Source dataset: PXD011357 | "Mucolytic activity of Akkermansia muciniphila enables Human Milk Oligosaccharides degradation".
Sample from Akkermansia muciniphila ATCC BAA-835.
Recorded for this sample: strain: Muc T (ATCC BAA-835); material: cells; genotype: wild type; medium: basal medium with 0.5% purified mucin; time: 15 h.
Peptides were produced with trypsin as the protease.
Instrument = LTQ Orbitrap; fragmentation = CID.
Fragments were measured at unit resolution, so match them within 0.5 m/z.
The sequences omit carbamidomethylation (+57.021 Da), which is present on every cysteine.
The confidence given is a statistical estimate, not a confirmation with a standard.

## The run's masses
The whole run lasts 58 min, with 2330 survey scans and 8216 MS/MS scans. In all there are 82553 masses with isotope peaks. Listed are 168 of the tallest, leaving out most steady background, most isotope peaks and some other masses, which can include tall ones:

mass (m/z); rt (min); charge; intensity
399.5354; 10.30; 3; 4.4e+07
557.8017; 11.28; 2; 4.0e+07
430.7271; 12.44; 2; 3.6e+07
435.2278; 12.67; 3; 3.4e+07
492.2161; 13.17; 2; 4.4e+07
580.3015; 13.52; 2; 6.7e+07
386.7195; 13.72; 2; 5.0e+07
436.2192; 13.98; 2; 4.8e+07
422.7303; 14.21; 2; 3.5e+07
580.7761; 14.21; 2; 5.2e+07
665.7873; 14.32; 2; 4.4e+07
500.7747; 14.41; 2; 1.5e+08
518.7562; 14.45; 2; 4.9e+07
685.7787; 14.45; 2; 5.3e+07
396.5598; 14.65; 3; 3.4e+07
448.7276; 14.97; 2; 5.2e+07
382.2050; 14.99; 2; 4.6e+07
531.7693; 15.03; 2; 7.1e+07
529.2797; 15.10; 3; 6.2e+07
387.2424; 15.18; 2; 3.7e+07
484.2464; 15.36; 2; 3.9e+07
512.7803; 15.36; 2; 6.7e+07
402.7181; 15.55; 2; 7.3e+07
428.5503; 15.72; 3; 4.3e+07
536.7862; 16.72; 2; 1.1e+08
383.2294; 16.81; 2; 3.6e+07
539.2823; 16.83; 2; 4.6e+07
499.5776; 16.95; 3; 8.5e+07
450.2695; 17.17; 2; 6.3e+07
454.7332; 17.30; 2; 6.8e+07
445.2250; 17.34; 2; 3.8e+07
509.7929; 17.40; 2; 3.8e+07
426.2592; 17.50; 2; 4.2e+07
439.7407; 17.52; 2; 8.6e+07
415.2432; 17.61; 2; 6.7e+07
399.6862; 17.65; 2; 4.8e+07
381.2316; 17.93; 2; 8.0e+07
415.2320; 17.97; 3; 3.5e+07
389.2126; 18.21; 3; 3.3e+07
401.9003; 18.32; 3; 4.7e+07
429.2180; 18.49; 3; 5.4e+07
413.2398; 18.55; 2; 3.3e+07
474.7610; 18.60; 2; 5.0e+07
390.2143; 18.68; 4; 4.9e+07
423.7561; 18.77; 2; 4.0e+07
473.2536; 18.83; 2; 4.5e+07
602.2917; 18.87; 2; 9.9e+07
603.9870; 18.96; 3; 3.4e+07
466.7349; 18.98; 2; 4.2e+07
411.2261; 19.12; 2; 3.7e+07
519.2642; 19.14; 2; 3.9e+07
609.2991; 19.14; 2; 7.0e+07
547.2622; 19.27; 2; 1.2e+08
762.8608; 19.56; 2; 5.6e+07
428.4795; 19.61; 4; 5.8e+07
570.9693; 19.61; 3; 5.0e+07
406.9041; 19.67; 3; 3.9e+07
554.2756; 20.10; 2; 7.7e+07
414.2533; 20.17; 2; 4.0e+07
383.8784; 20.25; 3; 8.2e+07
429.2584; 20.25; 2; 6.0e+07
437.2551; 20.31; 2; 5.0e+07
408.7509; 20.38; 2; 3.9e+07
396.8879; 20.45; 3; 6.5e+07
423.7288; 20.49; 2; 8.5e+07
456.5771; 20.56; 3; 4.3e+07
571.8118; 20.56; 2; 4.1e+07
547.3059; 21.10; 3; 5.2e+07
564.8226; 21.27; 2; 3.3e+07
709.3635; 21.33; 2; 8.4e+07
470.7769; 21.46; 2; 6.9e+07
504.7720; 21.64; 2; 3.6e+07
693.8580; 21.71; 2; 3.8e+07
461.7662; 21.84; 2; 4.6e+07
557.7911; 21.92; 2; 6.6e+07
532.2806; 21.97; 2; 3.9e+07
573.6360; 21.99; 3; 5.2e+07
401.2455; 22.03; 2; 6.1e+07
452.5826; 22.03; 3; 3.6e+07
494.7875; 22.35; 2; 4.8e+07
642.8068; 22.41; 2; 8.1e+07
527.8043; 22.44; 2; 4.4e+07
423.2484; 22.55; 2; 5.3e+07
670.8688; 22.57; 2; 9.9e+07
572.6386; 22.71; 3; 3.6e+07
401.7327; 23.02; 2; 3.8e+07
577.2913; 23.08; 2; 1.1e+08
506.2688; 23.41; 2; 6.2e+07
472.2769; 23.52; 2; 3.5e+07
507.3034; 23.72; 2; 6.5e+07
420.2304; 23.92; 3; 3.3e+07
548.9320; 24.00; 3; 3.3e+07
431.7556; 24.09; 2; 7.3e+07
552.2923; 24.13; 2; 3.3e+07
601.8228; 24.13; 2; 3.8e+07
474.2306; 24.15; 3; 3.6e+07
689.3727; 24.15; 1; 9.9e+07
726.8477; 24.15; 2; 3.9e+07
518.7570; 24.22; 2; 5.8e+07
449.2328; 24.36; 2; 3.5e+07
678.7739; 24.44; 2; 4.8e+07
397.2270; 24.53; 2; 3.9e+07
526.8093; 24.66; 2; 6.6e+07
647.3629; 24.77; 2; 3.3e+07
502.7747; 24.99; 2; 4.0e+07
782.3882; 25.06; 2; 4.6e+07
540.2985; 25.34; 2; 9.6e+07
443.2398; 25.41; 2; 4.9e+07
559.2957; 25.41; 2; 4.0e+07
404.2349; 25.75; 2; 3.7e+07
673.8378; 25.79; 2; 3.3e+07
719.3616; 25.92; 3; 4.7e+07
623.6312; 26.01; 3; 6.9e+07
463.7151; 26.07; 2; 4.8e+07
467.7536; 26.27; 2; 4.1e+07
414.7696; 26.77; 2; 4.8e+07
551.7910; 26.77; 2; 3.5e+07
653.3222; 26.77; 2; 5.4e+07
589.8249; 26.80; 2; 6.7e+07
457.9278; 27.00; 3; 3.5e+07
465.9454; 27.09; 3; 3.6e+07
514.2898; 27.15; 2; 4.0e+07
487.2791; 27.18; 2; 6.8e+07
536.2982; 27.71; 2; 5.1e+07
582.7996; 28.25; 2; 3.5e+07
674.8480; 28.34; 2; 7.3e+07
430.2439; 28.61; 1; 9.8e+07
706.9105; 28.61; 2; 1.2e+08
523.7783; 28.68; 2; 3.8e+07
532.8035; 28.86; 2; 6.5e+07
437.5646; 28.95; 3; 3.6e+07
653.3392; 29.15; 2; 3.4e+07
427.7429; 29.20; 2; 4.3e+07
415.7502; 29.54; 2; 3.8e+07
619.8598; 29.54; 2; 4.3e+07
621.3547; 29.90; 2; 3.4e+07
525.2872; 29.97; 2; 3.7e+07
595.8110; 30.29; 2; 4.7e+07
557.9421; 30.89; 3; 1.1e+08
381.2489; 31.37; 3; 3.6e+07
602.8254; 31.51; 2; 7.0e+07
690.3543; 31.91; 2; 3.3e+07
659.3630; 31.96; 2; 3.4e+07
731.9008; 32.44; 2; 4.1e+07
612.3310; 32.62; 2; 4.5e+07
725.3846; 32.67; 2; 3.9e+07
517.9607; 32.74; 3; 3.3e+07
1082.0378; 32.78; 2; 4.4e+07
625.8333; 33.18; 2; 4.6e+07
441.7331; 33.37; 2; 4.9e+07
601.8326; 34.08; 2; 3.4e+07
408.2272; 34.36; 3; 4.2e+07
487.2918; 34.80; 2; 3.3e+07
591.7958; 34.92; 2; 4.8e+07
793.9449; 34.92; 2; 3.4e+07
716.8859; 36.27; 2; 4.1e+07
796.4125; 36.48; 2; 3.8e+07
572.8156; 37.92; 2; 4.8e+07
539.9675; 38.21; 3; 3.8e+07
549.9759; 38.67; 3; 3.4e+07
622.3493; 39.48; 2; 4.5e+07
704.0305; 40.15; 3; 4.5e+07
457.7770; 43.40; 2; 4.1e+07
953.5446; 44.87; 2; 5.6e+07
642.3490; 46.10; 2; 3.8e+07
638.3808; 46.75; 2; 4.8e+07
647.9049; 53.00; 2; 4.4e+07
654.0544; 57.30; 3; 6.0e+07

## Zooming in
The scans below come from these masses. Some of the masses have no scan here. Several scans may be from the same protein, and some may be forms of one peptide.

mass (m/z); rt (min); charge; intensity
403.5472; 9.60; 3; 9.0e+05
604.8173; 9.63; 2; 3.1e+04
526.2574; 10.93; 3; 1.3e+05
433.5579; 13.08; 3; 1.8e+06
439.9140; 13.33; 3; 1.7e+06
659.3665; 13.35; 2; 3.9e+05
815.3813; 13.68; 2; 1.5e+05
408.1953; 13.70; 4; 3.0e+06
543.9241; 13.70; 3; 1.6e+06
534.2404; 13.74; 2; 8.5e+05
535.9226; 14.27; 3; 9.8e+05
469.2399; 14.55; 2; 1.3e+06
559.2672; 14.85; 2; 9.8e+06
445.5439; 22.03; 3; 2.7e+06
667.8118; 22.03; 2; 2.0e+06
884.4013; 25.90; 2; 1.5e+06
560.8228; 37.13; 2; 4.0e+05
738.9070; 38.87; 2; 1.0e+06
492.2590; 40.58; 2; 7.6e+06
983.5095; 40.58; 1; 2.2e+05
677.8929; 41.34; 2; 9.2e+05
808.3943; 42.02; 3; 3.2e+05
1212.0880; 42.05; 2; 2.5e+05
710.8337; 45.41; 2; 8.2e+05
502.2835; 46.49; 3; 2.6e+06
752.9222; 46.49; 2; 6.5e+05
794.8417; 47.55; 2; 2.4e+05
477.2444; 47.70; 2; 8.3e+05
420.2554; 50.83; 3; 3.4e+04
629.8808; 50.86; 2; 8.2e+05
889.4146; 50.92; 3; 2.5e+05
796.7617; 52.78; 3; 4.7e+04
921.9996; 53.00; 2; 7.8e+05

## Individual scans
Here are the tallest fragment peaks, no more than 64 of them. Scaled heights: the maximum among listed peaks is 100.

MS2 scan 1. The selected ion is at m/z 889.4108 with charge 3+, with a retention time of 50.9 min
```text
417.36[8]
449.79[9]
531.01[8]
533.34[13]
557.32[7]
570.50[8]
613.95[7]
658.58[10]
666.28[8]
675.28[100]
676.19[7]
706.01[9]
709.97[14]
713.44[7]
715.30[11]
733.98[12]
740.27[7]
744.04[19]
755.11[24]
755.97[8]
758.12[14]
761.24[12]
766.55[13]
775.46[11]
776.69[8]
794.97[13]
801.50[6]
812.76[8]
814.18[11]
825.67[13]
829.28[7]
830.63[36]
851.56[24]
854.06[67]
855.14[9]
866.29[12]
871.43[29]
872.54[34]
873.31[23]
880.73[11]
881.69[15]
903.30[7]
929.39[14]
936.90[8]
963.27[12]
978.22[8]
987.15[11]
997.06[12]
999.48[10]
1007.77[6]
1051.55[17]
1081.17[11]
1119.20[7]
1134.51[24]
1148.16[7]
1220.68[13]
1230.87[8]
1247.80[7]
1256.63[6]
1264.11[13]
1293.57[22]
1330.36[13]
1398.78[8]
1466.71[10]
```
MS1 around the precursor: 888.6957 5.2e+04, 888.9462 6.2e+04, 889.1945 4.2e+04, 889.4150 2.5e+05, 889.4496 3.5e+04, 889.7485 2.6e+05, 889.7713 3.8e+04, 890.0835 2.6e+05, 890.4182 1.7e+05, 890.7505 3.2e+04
Peak annotations: 1134.51 (y11), 830.63 (b16++), 758.12 (b14-H2O++), 1051.55 (b20-H2O++)
Assignment: DPESAPVYQLETAMGAGIECFPGAR
Conf.: 0.30
Other possibilities: SGMQGRIANASEDEFDEQGAAVLDR - 0.10; none of these - 0.60
More than one peptide fits the precursor and some of the fragments.
Protein: UTP--glucose-1-phosphate uridylyltransferase (Amuc_1741, B2UMK3), if the peptide is right

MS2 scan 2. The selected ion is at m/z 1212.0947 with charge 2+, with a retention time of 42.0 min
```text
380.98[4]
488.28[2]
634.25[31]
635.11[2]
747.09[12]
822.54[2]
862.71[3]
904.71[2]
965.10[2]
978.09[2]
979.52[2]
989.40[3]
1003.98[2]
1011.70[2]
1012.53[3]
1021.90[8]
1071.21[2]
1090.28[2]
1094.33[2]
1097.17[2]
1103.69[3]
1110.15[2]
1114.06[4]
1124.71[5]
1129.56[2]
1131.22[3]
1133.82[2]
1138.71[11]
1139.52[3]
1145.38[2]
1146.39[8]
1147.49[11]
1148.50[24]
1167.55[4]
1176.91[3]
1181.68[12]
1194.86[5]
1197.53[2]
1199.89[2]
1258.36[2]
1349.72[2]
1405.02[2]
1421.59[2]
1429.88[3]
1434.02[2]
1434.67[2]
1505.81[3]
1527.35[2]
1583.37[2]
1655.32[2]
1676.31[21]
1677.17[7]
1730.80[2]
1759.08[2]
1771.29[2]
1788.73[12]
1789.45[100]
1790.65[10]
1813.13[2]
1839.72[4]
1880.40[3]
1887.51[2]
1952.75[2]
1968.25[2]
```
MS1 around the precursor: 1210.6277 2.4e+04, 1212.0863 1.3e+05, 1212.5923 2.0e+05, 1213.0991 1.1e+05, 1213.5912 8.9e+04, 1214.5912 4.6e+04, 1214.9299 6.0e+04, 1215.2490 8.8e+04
Peak annotations: 380.98 (y4), 634.25 (y7), 747.09 (y8), 989.40 (y10), 1434.67 (b13), 1676.31 (b15), 1789.45 (b16), 1021.90 (b19++), 1138.71 (b21++), 1167.55 (b22++), 635.11 (y7 13C), 1677.17 (b15 13C)
Assignment: GTLLMENDSDETKEILPGVYAGA
Conf.: 0.90
Protein: UTP--glucose-1-phosphate uridylyltransferase (Amuc_1741, B2UMK3)

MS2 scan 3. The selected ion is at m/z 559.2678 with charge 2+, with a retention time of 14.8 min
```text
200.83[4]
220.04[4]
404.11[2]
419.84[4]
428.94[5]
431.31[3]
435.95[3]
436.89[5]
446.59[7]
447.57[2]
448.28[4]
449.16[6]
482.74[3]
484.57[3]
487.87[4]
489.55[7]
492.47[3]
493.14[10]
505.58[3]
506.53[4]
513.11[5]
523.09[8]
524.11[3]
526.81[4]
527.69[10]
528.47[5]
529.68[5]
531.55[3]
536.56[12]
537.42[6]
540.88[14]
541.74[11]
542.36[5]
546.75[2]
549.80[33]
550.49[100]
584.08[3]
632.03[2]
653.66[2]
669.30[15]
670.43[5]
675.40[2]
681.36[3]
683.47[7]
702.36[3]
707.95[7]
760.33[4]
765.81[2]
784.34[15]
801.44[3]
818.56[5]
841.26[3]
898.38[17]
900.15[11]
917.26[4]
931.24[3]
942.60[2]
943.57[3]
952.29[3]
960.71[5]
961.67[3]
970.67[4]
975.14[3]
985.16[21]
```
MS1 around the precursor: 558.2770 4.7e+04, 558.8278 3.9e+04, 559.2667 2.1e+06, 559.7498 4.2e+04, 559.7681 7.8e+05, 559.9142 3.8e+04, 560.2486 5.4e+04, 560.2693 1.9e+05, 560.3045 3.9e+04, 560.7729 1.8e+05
Peak annotations: no assignments
Assignment: no confident match

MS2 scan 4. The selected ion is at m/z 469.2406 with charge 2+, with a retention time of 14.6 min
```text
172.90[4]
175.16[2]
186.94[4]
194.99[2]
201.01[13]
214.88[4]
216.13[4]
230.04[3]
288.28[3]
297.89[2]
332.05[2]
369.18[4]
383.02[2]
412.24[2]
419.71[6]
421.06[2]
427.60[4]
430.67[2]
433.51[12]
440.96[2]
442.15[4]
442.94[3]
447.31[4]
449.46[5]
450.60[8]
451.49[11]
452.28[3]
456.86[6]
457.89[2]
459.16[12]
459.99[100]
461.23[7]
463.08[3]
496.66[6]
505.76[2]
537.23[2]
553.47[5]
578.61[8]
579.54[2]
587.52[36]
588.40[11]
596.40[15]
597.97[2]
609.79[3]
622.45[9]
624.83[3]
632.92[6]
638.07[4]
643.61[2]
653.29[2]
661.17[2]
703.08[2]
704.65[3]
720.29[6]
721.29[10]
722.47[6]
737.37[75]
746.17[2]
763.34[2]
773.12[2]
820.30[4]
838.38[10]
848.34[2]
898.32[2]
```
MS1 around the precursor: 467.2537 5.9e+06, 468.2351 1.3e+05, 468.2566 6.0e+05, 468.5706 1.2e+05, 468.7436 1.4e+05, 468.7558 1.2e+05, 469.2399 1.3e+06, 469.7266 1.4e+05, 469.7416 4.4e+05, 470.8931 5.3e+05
Peak annotations: 175.16 (y1), 451.49 (y3), 622.45 (y5), 737.37 (y6), 838.38 (y7), 201.01 (b2), 763.34 (b7), 720.29 (y6-NH3), 459.16 (a5), 459.99 (precursor-H2O++)
Assignment: VTDGNYIR
Conf.: 0.99
Protein: Ribosomal protein uS12 methylthiotransferase RimO (rimO, B2ULZ9)

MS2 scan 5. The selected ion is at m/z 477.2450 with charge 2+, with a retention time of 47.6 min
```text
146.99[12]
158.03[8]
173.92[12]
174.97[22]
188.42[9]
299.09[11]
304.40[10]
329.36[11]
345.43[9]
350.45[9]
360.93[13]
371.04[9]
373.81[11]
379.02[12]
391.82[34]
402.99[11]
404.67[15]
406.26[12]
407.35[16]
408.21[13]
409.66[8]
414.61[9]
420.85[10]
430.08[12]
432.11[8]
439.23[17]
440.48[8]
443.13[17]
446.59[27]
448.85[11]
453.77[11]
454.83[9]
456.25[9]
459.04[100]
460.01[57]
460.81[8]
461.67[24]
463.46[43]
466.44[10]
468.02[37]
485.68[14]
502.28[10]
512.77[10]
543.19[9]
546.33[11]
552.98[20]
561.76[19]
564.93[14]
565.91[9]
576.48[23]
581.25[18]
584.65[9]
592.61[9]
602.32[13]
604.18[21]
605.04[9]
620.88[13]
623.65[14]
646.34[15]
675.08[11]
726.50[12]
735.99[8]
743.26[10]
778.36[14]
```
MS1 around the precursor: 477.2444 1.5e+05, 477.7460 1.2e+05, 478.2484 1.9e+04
Peak annotations: no assignments
Assignment: unassigned

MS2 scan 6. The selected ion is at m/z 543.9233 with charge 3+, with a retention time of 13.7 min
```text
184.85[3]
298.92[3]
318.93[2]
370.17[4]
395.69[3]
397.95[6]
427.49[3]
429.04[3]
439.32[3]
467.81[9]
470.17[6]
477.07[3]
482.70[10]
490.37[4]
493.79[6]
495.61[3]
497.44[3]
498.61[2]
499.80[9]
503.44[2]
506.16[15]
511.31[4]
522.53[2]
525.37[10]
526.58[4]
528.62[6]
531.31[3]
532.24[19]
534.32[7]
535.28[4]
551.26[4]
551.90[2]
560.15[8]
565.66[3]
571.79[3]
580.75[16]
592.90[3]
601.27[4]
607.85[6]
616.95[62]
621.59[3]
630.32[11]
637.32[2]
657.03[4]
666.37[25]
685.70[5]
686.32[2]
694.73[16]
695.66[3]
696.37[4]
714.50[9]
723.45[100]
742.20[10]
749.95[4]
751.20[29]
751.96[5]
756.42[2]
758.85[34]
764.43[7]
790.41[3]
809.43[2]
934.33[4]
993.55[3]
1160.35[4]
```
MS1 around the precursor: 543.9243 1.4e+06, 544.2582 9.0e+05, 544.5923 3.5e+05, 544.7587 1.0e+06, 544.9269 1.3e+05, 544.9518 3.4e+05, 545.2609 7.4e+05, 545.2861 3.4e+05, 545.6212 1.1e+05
Peak annotations: 429.04 (y4), 637.32 (y6), 495.61 (y9++), 560.15 (y10++), 616.95 (y11++), 666.37 (y12++), 723.45 (y13++), 482.70 (y13+++), 758.85 (y14++), 511.31 (b5), 993.55 (b9), 497.44 (b9++), 601.27 (b11++), 499.80 (b14+++), 714.50 (y13-H2O++)
Assignment: IANVIEHTDHAASHD
Conf.: 0.90
Protein: UDP-N-acetylglucosamine--N-acetylmuramyl-(pentapeptide) pyrophosphoryl-undecaprenol N-acetylglucosamine transferase (murG, B2UPW1)

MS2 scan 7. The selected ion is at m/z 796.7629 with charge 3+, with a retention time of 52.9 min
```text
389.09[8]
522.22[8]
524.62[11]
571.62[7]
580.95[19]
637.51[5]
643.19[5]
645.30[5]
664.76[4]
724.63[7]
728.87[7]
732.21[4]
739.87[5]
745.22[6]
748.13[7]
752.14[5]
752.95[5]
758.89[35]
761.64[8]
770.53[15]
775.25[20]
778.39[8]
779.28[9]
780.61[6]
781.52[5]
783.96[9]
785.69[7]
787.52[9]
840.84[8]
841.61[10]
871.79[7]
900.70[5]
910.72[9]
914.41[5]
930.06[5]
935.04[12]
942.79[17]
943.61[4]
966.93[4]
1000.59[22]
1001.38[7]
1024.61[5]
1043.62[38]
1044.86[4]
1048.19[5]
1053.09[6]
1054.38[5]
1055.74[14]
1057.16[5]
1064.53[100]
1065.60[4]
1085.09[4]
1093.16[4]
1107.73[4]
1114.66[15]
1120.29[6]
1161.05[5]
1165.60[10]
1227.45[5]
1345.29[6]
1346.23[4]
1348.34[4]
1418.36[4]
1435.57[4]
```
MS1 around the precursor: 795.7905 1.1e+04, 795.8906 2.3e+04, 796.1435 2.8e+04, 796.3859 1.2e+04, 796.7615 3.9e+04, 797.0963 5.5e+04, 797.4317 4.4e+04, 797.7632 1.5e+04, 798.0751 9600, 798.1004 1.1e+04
Peak annotations: 1043.62 (y9), 1114.66 (y10), 942.79 (y17++), 1000.59 (y18++), 1064.53 (y19++), 758.89 (y20+++), 389.09 (b3), 1055.74 (y19-H2O++)
Assignment: IM[+15.9949]QDGFQVILLAPALADDWKK
Conf.: 0.99
Protein: Glycoside hydrolase family 95 (Amuc_0186, B2UM81)

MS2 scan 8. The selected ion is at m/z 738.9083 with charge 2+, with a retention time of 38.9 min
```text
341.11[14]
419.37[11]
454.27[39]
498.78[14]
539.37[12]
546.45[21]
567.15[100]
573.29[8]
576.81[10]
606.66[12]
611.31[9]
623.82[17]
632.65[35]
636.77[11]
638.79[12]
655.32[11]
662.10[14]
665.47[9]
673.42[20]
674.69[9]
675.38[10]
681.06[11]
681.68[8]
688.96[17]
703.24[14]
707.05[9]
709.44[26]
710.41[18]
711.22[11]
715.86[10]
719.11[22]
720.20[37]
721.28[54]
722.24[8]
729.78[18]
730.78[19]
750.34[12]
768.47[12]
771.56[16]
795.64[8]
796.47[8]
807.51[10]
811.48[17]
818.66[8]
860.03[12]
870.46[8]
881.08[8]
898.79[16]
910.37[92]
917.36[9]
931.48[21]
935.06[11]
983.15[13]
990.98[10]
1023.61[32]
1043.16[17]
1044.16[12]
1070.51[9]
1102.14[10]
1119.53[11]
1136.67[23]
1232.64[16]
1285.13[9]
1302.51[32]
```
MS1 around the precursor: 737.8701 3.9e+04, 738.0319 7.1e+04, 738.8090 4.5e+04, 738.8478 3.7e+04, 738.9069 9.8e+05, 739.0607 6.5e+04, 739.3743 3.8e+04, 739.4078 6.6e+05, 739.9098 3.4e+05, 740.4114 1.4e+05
Peak annotations: 546.45 (y4), 709.44 (y5), 910.37 (y7), 1023.61 (y8), 1136.67 (y9), 632.65 (y10++), 341.11 (b3), 454.27 (b4), 567.15 (b5), 681.68 (b6), 768.47 (b7), 931.48 (b8), 1302.51 (b11), 1119.53 (y9-NH3), 750.34 (b7-H2O), 539.37 (a5), 729.78 (precursor-H2O++)
Assignment: VLQLINSYEELR
Conf.: 0.99
Protein: site-specific DNA-methyltransferase (cytosine-N(4)-specific) (Amuc_0325, B2UMV9)

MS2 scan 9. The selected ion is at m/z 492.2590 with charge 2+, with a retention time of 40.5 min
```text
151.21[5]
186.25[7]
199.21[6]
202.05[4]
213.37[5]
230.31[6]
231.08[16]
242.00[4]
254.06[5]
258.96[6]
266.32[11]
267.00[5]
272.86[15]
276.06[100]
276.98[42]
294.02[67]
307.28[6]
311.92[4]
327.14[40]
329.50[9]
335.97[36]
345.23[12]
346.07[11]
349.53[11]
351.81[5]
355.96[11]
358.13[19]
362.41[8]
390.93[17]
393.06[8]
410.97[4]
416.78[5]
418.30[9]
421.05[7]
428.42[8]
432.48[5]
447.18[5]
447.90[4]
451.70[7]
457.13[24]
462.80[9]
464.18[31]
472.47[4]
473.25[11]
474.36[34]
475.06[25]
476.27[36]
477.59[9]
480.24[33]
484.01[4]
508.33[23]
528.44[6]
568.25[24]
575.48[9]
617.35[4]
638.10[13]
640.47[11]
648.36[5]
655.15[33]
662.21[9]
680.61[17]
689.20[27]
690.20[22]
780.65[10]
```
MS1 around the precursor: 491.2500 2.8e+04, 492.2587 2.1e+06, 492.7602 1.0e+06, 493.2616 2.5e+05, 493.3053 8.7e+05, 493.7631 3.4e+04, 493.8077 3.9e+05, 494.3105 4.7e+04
Peak annotations: 476.27 (y4), 575.48 (y5), 689.20 (y6), 345.23 (y6++), 508.33 (b4), 655.15 (b5), 254.06 (y2-H2O), 267.00 (a2)
Assignment: FFNVFGPR
Conf.: 0.95
Protein: NAD-dependent epimerase/dehydratase (Amuc_0029, B2UL87)

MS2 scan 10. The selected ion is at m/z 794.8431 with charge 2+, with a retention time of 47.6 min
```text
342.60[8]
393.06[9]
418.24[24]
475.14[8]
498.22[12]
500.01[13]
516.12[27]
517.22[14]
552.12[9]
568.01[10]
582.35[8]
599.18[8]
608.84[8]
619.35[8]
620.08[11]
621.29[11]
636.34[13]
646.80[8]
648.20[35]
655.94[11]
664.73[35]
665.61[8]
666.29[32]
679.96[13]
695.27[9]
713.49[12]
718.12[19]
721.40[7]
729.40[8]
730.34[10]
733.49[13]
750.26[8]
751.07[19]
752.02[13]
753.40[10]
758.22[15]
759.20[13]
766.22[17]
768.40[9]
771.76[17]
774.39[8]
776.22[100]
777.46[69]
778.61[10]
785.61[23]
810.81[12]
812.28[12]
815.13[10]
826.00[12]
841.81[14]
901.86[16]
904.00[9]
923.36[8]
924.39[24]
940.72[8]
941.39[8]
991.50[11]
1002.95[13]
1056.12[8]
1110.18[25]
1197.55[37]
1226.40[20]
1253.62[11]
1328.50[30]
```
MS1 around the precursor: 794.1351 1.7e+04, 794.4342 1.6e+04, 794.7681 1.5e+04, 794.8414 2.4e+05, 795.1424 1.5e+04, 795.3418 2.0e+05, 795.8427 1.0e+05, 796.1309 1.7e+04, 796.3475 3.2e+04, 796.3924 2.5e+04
Peak annotations: 418.24 (y4), 648.20 (y6), 924.39 (y8), 1197.55 (y10), 599.18 (y10++), 1328.50 (y11), 664.73 (y11++), 721.40 (y12++), 812.28 (b6), 941.39 (b7), 923.36 (b7-H2O)
Assignment: FIMSWFEDDGEGR
Conf.: 0.99
Protein: Glycoside hydrolase family 95 (Amuc_0186, B2UM81)

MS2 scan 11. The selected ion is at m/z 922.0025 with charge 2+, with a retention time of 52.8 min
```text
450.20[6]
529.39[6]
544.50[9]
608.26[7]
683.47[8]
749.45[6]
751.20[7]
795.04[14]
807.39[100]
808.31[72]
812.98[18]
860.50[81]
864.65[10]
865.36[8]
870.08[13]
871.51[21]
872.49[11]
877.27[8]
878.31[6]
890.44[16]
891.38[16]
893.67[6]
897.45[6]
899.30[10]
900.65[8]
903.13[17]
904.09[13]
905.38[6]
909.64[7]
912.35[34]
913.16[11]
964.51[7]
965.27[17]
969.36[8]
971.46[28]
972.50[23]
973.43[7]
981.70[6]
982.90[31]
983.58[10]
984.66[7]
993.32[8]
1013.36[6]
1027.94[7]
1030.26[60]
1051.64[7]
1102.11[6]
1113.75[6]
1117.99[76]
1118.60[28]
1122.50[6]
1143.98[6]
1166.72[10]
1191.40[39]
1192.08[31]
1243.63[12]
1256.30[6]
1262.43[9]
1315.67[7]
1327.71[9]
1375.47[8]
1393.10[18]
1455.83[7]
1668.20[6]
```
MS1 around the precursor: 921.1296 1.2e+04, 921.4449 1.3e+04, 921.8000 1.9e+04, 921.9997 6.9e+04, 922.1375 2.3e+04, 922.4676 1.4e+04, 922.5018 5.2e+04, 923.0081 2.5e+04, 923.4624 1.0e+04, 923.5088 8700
Peak annotations: 860.50 (y8), 1030.26 (y10), 865.36 (y17++), 812.98 (b8), 870.08 (b9), 1013.36 (y10-NH3), 795.04 (b8-H2O), 965.27 (b10-H2O), 1262.43 (b13-H2O), 1375.47 (b14-H2O)
Assignment: LVDSLDGLGLPSLIGMDK
Conf.: 0.90
Protein: UTP--glucose-1-phosphate uridylyltransferase (Amuc_1741, B2UMK3)

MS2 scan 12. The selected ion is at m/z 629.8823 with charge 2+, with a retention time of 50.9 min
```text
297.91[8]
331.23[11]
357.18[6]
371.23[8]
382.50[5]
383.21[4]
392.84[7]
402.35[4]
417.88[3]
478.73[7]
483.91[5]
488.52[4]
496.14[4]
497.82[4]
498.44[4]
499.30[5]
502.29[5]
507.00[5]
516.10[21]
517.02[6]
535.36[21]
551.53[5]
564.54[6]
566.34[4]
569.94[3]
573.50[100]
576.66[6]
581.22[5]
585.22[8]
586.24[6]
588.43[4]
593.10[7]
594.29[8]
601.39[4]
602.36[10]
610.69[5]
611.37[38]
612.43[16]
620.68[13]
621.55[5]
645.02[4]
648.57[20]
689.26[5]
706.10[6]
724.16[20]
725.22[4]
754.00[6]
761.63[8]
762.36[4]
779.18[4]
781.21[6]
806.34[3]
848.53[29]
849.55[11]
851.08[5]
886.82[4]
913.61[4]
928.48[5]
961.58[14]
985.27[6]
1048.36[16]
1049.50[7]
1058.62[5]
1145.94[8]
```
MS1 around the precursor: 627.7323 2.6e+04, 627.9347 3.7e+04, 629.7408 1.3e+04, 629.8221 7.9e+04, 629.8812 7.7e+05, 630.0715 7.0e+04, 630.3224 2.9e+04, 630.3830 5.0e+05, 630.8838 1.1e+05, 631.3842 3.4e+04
Peak annotations: 331.23 (y3), 535.36 (y5), 648.57 (y6), 761.63 (y7), 848.53 (y8), 961.58 (y9), 1048.36 (y10), 573.50 (y11++), 297.91 (b3), 498.44 (b5), 611.37 (b6), 928.48 (b9), 516.10 (y10-H2O++), 383.21 (a4), 620.68 (precursor-H2O++), 612.43 (b6 13C), 849.55 (y8 13C), 1049.50 (y10 13C)
Assignment: IPSLSLLGFGVR
Conf.: 0.99
Protein: UDP-N-acetylglucosamine--N-acetylmuramyl-(pentapeptide) pyrophosphoryl-undecaprenol N-acetylglucosamine transferase (murG, B2UPW1)

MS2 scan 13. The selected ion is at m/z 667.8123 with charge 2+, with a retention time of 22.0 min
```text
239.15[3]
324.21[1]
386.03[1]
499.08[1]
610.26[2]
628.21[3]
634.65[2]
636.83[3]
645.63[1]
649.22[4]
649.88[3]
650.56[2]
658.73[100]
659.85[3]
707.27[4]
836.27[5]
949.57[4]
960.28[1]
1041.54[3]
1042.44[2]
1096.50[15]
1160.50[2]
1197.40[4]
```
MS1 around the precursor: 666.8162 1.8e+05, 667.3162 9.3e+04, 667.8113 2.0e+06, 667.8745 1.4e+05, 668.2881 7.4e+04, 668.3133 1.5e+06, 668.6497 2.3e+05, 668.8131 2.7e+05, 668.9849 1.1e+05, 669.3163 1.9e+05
Peak annotations: 707.27 (y6), 836.27 (y7), 949.57 (y8), 1096.50 (y9), 1197.40 (y10), 239.15 (b2), 386.03 (b3), 628.21 (b5), 1160.50 (b10), 610.26 (b5-H2O), 658.73 (precursor-H2O++)
Assignment: HTFIEGSICDR
Conf.: 0.99
Protein: NAD-dependent epimerase/dehydratase (Amuc_0029, B2UL87)

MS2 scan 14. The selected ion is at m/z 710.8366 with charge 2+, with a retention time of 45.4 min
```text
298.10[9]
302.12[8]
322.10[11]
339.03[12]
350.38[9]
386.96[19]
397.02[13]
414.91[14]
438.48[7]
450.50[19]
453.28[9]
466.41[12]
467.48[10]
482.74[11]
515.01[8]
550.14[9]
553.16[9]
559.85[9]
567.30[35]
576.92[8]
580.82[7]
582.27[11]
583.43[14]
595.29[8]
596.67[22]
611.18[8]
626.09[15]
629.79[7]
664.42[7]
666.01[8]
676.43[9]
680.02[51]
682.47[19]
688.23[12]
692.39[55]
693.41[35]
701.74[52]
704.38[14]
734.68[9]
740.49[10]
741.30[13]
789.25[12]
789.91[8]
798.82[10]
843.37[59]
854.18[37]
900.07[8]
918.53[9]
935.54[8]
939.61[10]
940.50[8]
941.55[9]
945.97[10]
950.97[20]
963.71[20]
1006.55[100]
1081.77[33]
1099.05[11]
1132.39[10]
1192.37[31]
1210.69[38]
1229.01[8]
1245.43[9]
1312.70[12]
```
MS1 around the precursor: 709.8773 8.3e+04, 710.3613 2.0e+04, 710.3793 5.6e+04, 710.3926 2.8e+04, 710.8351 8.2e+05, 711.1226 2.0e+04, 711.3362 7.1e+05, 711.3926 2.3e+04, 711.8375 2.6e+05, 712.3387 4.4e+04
Peak annotations: 322.10 (y2), 453.28 (y3), 567.30 (y4), 680.02 (y5), 843.37 (y6), 1006.55 (y7), 1192.37 (y9), 596.67 (y9++), 414.91 (b4), 741.30 (b6), 854.18 (b7), 397.02 (b4-H2O), 386.96 (a4), 550.14 (y4-NH3 or a5), 701.74 (precursor-H2O++)
Assignment: LDGEYYLNMFR
Conf.: 0.99
Protein: NAD-dependent epimerase/dehydratase (Amuc_0029, B2UL87)

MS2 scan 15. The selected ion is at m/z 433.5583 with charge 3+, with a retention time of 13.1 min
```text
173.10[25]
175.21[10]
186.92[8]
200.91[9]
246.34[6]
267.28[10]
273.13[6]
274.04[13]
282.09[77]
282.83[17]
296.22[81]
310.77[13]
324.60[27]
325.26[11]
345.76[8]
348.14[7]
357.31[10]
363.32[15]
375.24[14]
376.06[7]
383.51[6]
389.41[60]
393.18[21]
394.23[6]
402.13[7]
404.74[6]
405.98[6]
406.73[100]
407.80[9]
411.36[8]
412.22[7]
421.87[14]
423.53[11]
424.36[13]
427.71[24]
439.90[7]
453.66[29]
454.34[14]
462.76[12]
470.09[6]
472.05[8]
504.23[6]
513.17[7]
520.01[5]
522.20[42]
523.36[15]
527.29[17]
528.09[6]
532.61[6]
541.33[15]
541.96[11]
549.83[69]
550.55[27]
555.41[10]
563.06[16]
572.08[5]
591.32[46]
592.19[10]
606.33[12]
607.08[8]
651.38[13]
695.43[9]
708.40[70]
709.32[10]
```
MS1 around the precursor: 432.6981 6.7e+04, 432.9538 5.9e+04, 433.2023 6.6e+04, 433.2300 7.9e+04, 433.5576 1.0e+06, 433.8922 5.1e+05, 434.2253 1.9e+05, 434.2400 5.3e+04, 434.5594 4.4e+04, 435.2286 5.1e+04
Peak annotations: 175.21 (y1), 393.18 (y3), 522.20 (y4), 651.38 (y5), 708.40 (y6), 423.53 (y7++), 549.83 (y9++), 606.33 (y10++), 357.31 (b3), 454.34 (b4), 591.32 (b5), 296.22 (b5++), 324.60 (b6++), 389.41 (b7++), 453.66 (b8++), 527.29 (b9++), 563.06 (b10++), 375.24 (y3-H2O), 504.23 (y4-H2O), 427.71 (precursor-H2O+++), 394.23 (y3 13C), 523.36 (y4 13C), 592.19 (b5 13C), 709.32 (y6 13C)
Assignment: SLRPHGEEFAR
Conf.: 0.99
Protein: Glycoside hydrolase family 95 (Amuc_0186, B2UM81)

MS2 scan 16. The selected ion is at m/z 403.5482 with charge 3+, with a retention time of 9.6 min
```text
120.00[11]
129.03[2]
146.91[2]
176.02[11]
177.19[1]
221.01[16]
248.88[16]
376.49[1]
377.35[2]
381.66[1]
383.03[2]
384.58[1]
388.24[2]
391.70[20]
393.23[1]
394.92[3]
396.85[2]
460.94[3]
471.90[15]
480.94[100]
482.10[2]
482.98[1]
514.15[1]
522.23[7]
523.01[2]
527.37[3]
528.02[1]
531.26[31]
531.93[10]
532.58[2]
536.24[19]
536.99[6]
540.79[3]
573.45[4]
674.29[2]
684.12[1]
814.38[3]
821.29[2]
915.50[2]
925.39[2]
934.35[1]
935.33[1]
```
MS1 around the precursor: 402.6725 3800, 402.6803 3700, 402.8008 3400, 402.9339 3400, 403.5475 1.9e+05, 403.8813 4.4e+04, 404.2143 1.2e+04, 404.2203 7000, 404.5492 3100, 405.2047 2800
Peak annotations: 388.24 (y3), 394.92 (y6++), 480.94 (y8++), 531.26 (y9++), 248.88 (b2), 531.93 (b9++), 471.90 (y8-H2O++), 522.23 (y9-H2O++), 221.01 (a2), 120.00 (immonium F)
Assignment: FTGDREDLKK
Conf.: 0.99
Protein: Glycoside hydrolase family 95 (Amuc_0186, B2UM81)

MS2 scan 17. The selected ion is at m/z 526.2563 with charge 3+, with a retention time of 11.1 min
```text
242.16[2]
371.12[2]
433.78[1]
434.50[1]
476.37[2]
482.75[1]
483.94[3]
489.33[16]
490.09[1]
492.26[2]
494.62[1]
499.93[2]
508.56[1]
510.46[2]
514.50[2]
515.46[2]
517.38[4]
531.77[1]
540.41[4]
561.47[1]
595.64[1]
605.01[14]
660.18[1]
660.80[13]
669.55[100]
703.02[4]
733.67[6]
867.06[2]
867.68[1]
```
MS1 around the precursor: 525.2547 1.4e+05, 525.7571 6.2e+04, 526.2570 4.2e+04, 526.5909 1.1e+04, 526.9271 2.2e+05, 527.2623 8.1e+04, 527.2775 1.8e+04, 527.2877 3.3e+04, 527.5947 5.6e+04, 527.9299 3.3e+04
Peak annotations: no assignments
Assignment: unassigned

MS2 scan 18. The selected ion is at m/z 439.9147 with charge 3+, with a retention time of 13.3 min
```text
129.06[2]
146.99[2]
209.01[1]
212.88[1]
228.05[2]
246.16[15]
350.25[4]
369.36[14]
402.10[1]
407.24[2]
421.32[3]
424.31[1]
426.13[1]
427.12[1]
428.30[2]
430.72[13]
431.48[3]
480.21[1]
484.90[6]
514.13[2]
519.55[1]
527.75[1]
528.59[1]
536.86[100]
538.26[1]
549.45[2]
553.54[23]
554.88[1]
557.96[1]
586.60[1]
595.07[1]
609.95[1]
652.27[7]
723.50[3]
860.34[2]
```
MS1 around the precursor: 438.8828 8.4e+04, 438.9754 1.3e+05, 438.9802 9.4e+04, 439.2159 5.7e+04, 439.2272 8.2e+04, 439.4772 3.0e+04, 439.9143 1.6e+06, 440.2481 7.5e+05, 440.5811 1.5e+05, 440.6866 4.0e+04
Peak annotations: 246.16 (y2), 484.90 (y9++), 553.54 (y10++), 369.36 (y10+++), 407.24 (y11+++), 350.25 (b3), 421.32 (b4), 536.86 (b10++), 228.05 (y2-H2O)
Assignment: VLHAPERPGDVK
Conf.: 0.99
Protein: NAD-dependent epimerase/dehydratase (Amuc_0029, B2UL87)

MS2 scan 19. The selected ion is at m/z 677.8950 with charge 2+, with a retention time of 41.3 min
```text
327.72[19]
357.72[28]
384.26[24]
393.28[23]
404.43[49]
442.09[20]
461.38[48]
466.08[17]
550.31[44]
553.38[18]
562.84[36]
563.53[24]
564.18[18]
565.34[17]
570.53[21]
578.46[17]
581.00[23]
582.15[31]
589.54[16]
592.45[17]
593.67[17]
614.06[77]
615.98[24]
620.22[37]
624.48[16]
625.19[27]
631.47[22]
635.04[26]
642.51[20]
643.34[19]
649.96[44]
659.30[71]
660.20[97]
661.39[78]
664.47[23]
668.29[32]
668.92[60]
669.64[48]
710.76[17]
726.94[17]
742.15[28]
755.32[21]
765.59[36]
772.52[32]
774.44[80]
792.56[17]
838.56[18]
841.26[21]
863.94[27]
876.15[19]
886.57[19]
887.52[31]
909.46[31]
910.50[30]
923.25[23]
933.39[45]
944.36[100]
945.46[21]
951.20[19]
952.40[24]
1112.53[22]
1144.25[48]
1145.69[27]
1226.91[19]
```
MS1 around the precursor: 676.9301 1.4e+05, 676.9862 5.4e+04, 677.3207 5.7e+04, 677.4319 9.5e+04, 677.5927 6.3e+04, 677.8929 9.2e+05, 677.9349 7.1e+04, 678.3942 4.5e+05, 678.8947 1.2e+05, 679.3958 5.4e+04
Peak annotations: 404.43 (y3), 461.38 (y4), 661.39 (y6), 774.44 (y7), 887.52 (y8), 944.36 (y9), 393.28 (b4-H2O), 668.92 (precursor-H2O++), 945.46 (y9 13C)
Assignment: PLTVGLISLGCPK
Conf.: 0.99
Protein: Ribosomal protein uS12 methylthiotransferase RimO (rimO, B2ULZ9)

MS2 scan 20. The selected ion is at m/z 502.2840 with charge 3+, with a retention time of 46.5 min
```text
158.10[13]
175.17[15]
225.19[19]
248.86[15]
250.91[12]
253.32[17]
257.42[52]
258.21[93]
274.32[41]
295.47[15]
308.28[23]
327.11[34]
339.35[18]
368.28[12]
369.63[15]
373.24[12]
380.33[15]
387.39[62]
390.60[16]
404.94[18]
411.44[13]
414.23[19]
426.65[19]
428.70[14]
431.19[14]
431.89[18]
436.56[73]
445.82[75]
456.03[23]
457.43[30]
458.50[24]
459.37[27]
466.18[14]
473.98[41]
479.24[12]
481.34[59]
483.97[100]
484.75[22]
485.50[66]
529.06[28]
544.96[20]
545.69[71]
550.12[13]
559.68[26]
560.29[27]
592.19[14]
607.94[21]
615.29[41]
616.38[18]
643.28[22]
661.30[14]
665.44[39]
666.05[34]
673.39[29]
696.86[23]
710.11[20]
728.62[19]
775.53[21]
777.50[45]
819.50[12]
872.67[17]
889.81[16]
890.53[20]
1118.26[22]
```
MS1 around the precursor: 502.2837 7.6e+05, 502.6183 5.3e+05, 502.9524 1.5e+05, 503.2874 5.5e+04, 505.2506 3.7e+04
Peak annotations: 175.17 (y1), 274.32 (y2), 387.39 (y3), 250.91 (y4++), 615.29 (y5), 308.28 (y5++), 728.62 (y6), 414.23 (b4), 777.50 (b7), 890.53 (b8), 445.82 (b8++), 666.05 (b12++), 380.33 (b7-H2O++), 257.42 (a3)
Assignment: VKGEDTFLDLIVR
Conf.: 0.99
Protein: UTP--glucose-1-phosphate uridylyltransferase (Amuc_1741, B2UMK3)

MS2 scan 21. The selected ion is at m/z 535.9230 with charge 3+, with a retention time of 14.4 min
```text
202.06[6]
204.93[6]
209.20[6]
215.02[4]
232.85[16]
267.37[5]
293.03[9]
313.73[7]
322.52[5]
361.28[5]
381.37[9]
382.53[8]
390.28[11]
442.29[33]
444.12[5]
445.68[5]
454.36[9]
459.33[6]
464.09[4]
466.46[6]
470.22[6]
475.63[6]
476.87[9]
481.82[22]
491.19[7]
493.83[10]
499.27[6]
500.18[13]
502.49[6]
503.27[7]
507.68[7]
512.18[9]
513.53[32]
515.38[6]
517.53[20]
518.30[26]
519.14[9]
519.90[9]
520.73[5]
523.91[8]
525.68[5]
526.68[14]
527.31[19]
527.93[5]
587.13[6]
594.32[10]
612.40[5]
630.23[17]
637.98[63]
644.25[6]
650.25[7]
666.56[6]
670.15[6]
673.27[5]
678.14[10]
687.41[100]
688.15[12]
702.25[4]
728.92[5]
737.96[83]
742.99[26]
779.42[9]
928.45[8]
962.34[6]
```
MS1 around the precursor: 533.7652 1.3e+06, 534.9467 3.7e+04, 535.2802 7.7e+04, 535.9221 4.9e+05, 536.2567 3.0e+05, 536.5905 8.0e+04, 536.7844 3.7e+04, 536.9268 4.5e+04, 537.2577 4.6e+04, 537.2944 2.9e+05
Peak annotations: 361.28 (y3), 644.25 (y6), 594.32 (y10++), 637.98 (y11++), 687.41 (y12++), 737.96 (y13++), 962.34 (b8), 481.82 (b8++), 215.02 (b2-H2O)
Assignment: MTVSEEREPADVSR
Conf.: 0.99
Protein: Adenylate kinase (adk, B2UQN1)

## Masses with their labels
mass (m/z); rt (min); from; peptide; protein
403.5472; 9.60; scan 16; FTGDREDLKK; Glycoside hydrolase family 95 (B2UM81)
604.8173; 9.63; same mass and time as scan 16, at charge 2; FTGDREDLKK; Glycoside hydrolase family 95 (B2UM81)
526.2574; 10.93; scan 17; unknown; -
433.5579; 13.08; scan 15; SLRPHGEEFAR; Glycoside hydrolase family 95 (B2UM81)
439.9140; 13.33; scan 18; VLHAPERPGDVK; NAD-dependent epimerase/dehydratase (B2UL87)
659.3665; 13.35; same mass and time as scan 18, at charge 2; VLHAPERPGDVK; NAD-dependent epimerase/dehydratase (B2UL87)
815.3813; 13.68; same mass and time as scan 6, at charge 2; IANVIEHTDHAASHD; murG
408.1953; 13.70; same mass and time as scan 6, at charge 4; IANVIEHTDHAASHD; murG
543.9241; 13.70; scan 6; IANVIEHTDHAASHD; murG
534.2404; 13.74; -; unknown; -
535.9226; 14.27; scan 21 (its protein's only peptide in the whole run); MTVSEEREPADVSR; adk (rests on one peptide)
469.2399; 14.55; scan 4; VTDGNYIR; rimO
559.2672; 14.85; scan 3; unknown; -
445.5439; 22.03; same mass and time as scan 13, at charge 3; HTFIEGSICDR; NAD-dependent epimerase/dehydratase (B2UL87)
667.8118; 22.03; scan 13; HTFIEGSICDR; NAD-dependent epimerase/dehydratase (B2UL87)
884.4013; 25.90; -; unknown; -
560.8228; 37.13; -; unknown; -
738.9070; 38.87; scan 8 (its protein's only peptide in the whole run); VLQLINSYEELR; site-specific DNA-methyltransferase (cytosine-N(4)-specific) (B2UMV9) (rests on one peptide)
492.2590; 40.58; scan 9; FFNVFGPR; NAD-dependent epimerase/dehydratase (B2UL87)
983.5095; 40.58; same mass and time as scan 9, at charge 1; FFNVFGPR; NAD-dependent epimerase/dehydratase (B2UL87)
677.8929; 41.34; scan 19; PLTVGLISLGCPK; rimO
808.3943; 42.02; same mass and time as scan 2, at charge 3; GTLLMENDSDETKEILPGVYAGA; UTP--glucose-1-phosphate uridylyltransferase (B2UMK3)
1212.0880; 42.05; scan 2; GTLLMENDSDETKEILPGVYAGA; UTP--glucose-1-phosphate uridylyltransferase (B2UMK3)
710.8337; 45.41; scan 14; LDGEYYLNMFR; NAD-dependent epimerase/dehydratase (B2UL87)
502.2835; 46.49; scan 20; VKGEDTFLDLIVR; UTP--glucose-1-phosphate uridylyltransferase (B2UMK3)
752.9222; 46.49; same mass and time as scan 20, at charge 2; VKGEDTFLDLIVR; UTP--glucose-1-phosphate uridylyltransferase (B2UMK3)
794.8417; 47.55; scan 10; FIMSWFEDDGEGR; Glycoside hydrolase family 95 (B2UM81)
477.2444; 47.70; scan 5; unknown; -
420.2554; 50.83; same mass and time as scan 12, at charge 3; IPSLSLLGFGVR; murG
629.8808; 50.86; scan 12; IPSLSLLGFGVR; murG
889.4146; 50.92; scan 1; DPESAPVYQLETAMGAGIECFPGAR (only a guess); UTP--glucose-1-phosphate uridylyltransferase (B2UMK3), if the peptide is right
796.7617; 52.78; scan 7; IM[+15.9949]QDGFQVILLAPALADDWKK; Glycoside hydrolase family 95 (B2UM81)
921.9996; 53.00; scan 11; LVDSLDGLGLPSLIGMDK; UTP--glucose-1-phosphate uridylyltransferase (B2UMK3)

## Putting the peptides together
- Scans 2, 11 and 20: 3 peptides of UTP--glucose-1-phosphate uridylyltransferase (Amuc_1741, B2UMK3). These scans cover residues 95-107, 405-422 and 439-461 of its 461 residues. Scan 1 may belong here too.
- Scans 4 and 19: 2 peptides of Ribosomal protein uS12 methylthiotransferase RimO (rimO, B2ULZ9). These scans cover residues 2-14 and 297-304 of its 452 residues.
- Scans 6 and 12: 2 peptides of UDP-N-acetylglucosamine--N-acetylmuramyl-(pentapeptide) pyrophosphoryl-undecaprenol N-acetylglucosamine transferase (murG, B2UPW1). These scans cover residues 74-85 and 360-374 of its 374 residues.
- Scans 7, 10, 15 and 16: 4 peptides of Glycoside hydrolase family 95 (Amuc_0186, B2UM81). These scans cover residues 410-420, 468-477, 488-500 and 705-725 of its 788 residues.
- Scans 9, 13, 14 and 18: 4 peptides of NAD-dependent epimerase/dehydratase (Amuc_0029, B2UL87). These scans cover residues 46-56, 145-155, 167-174 and 260-271 of its 308 residues.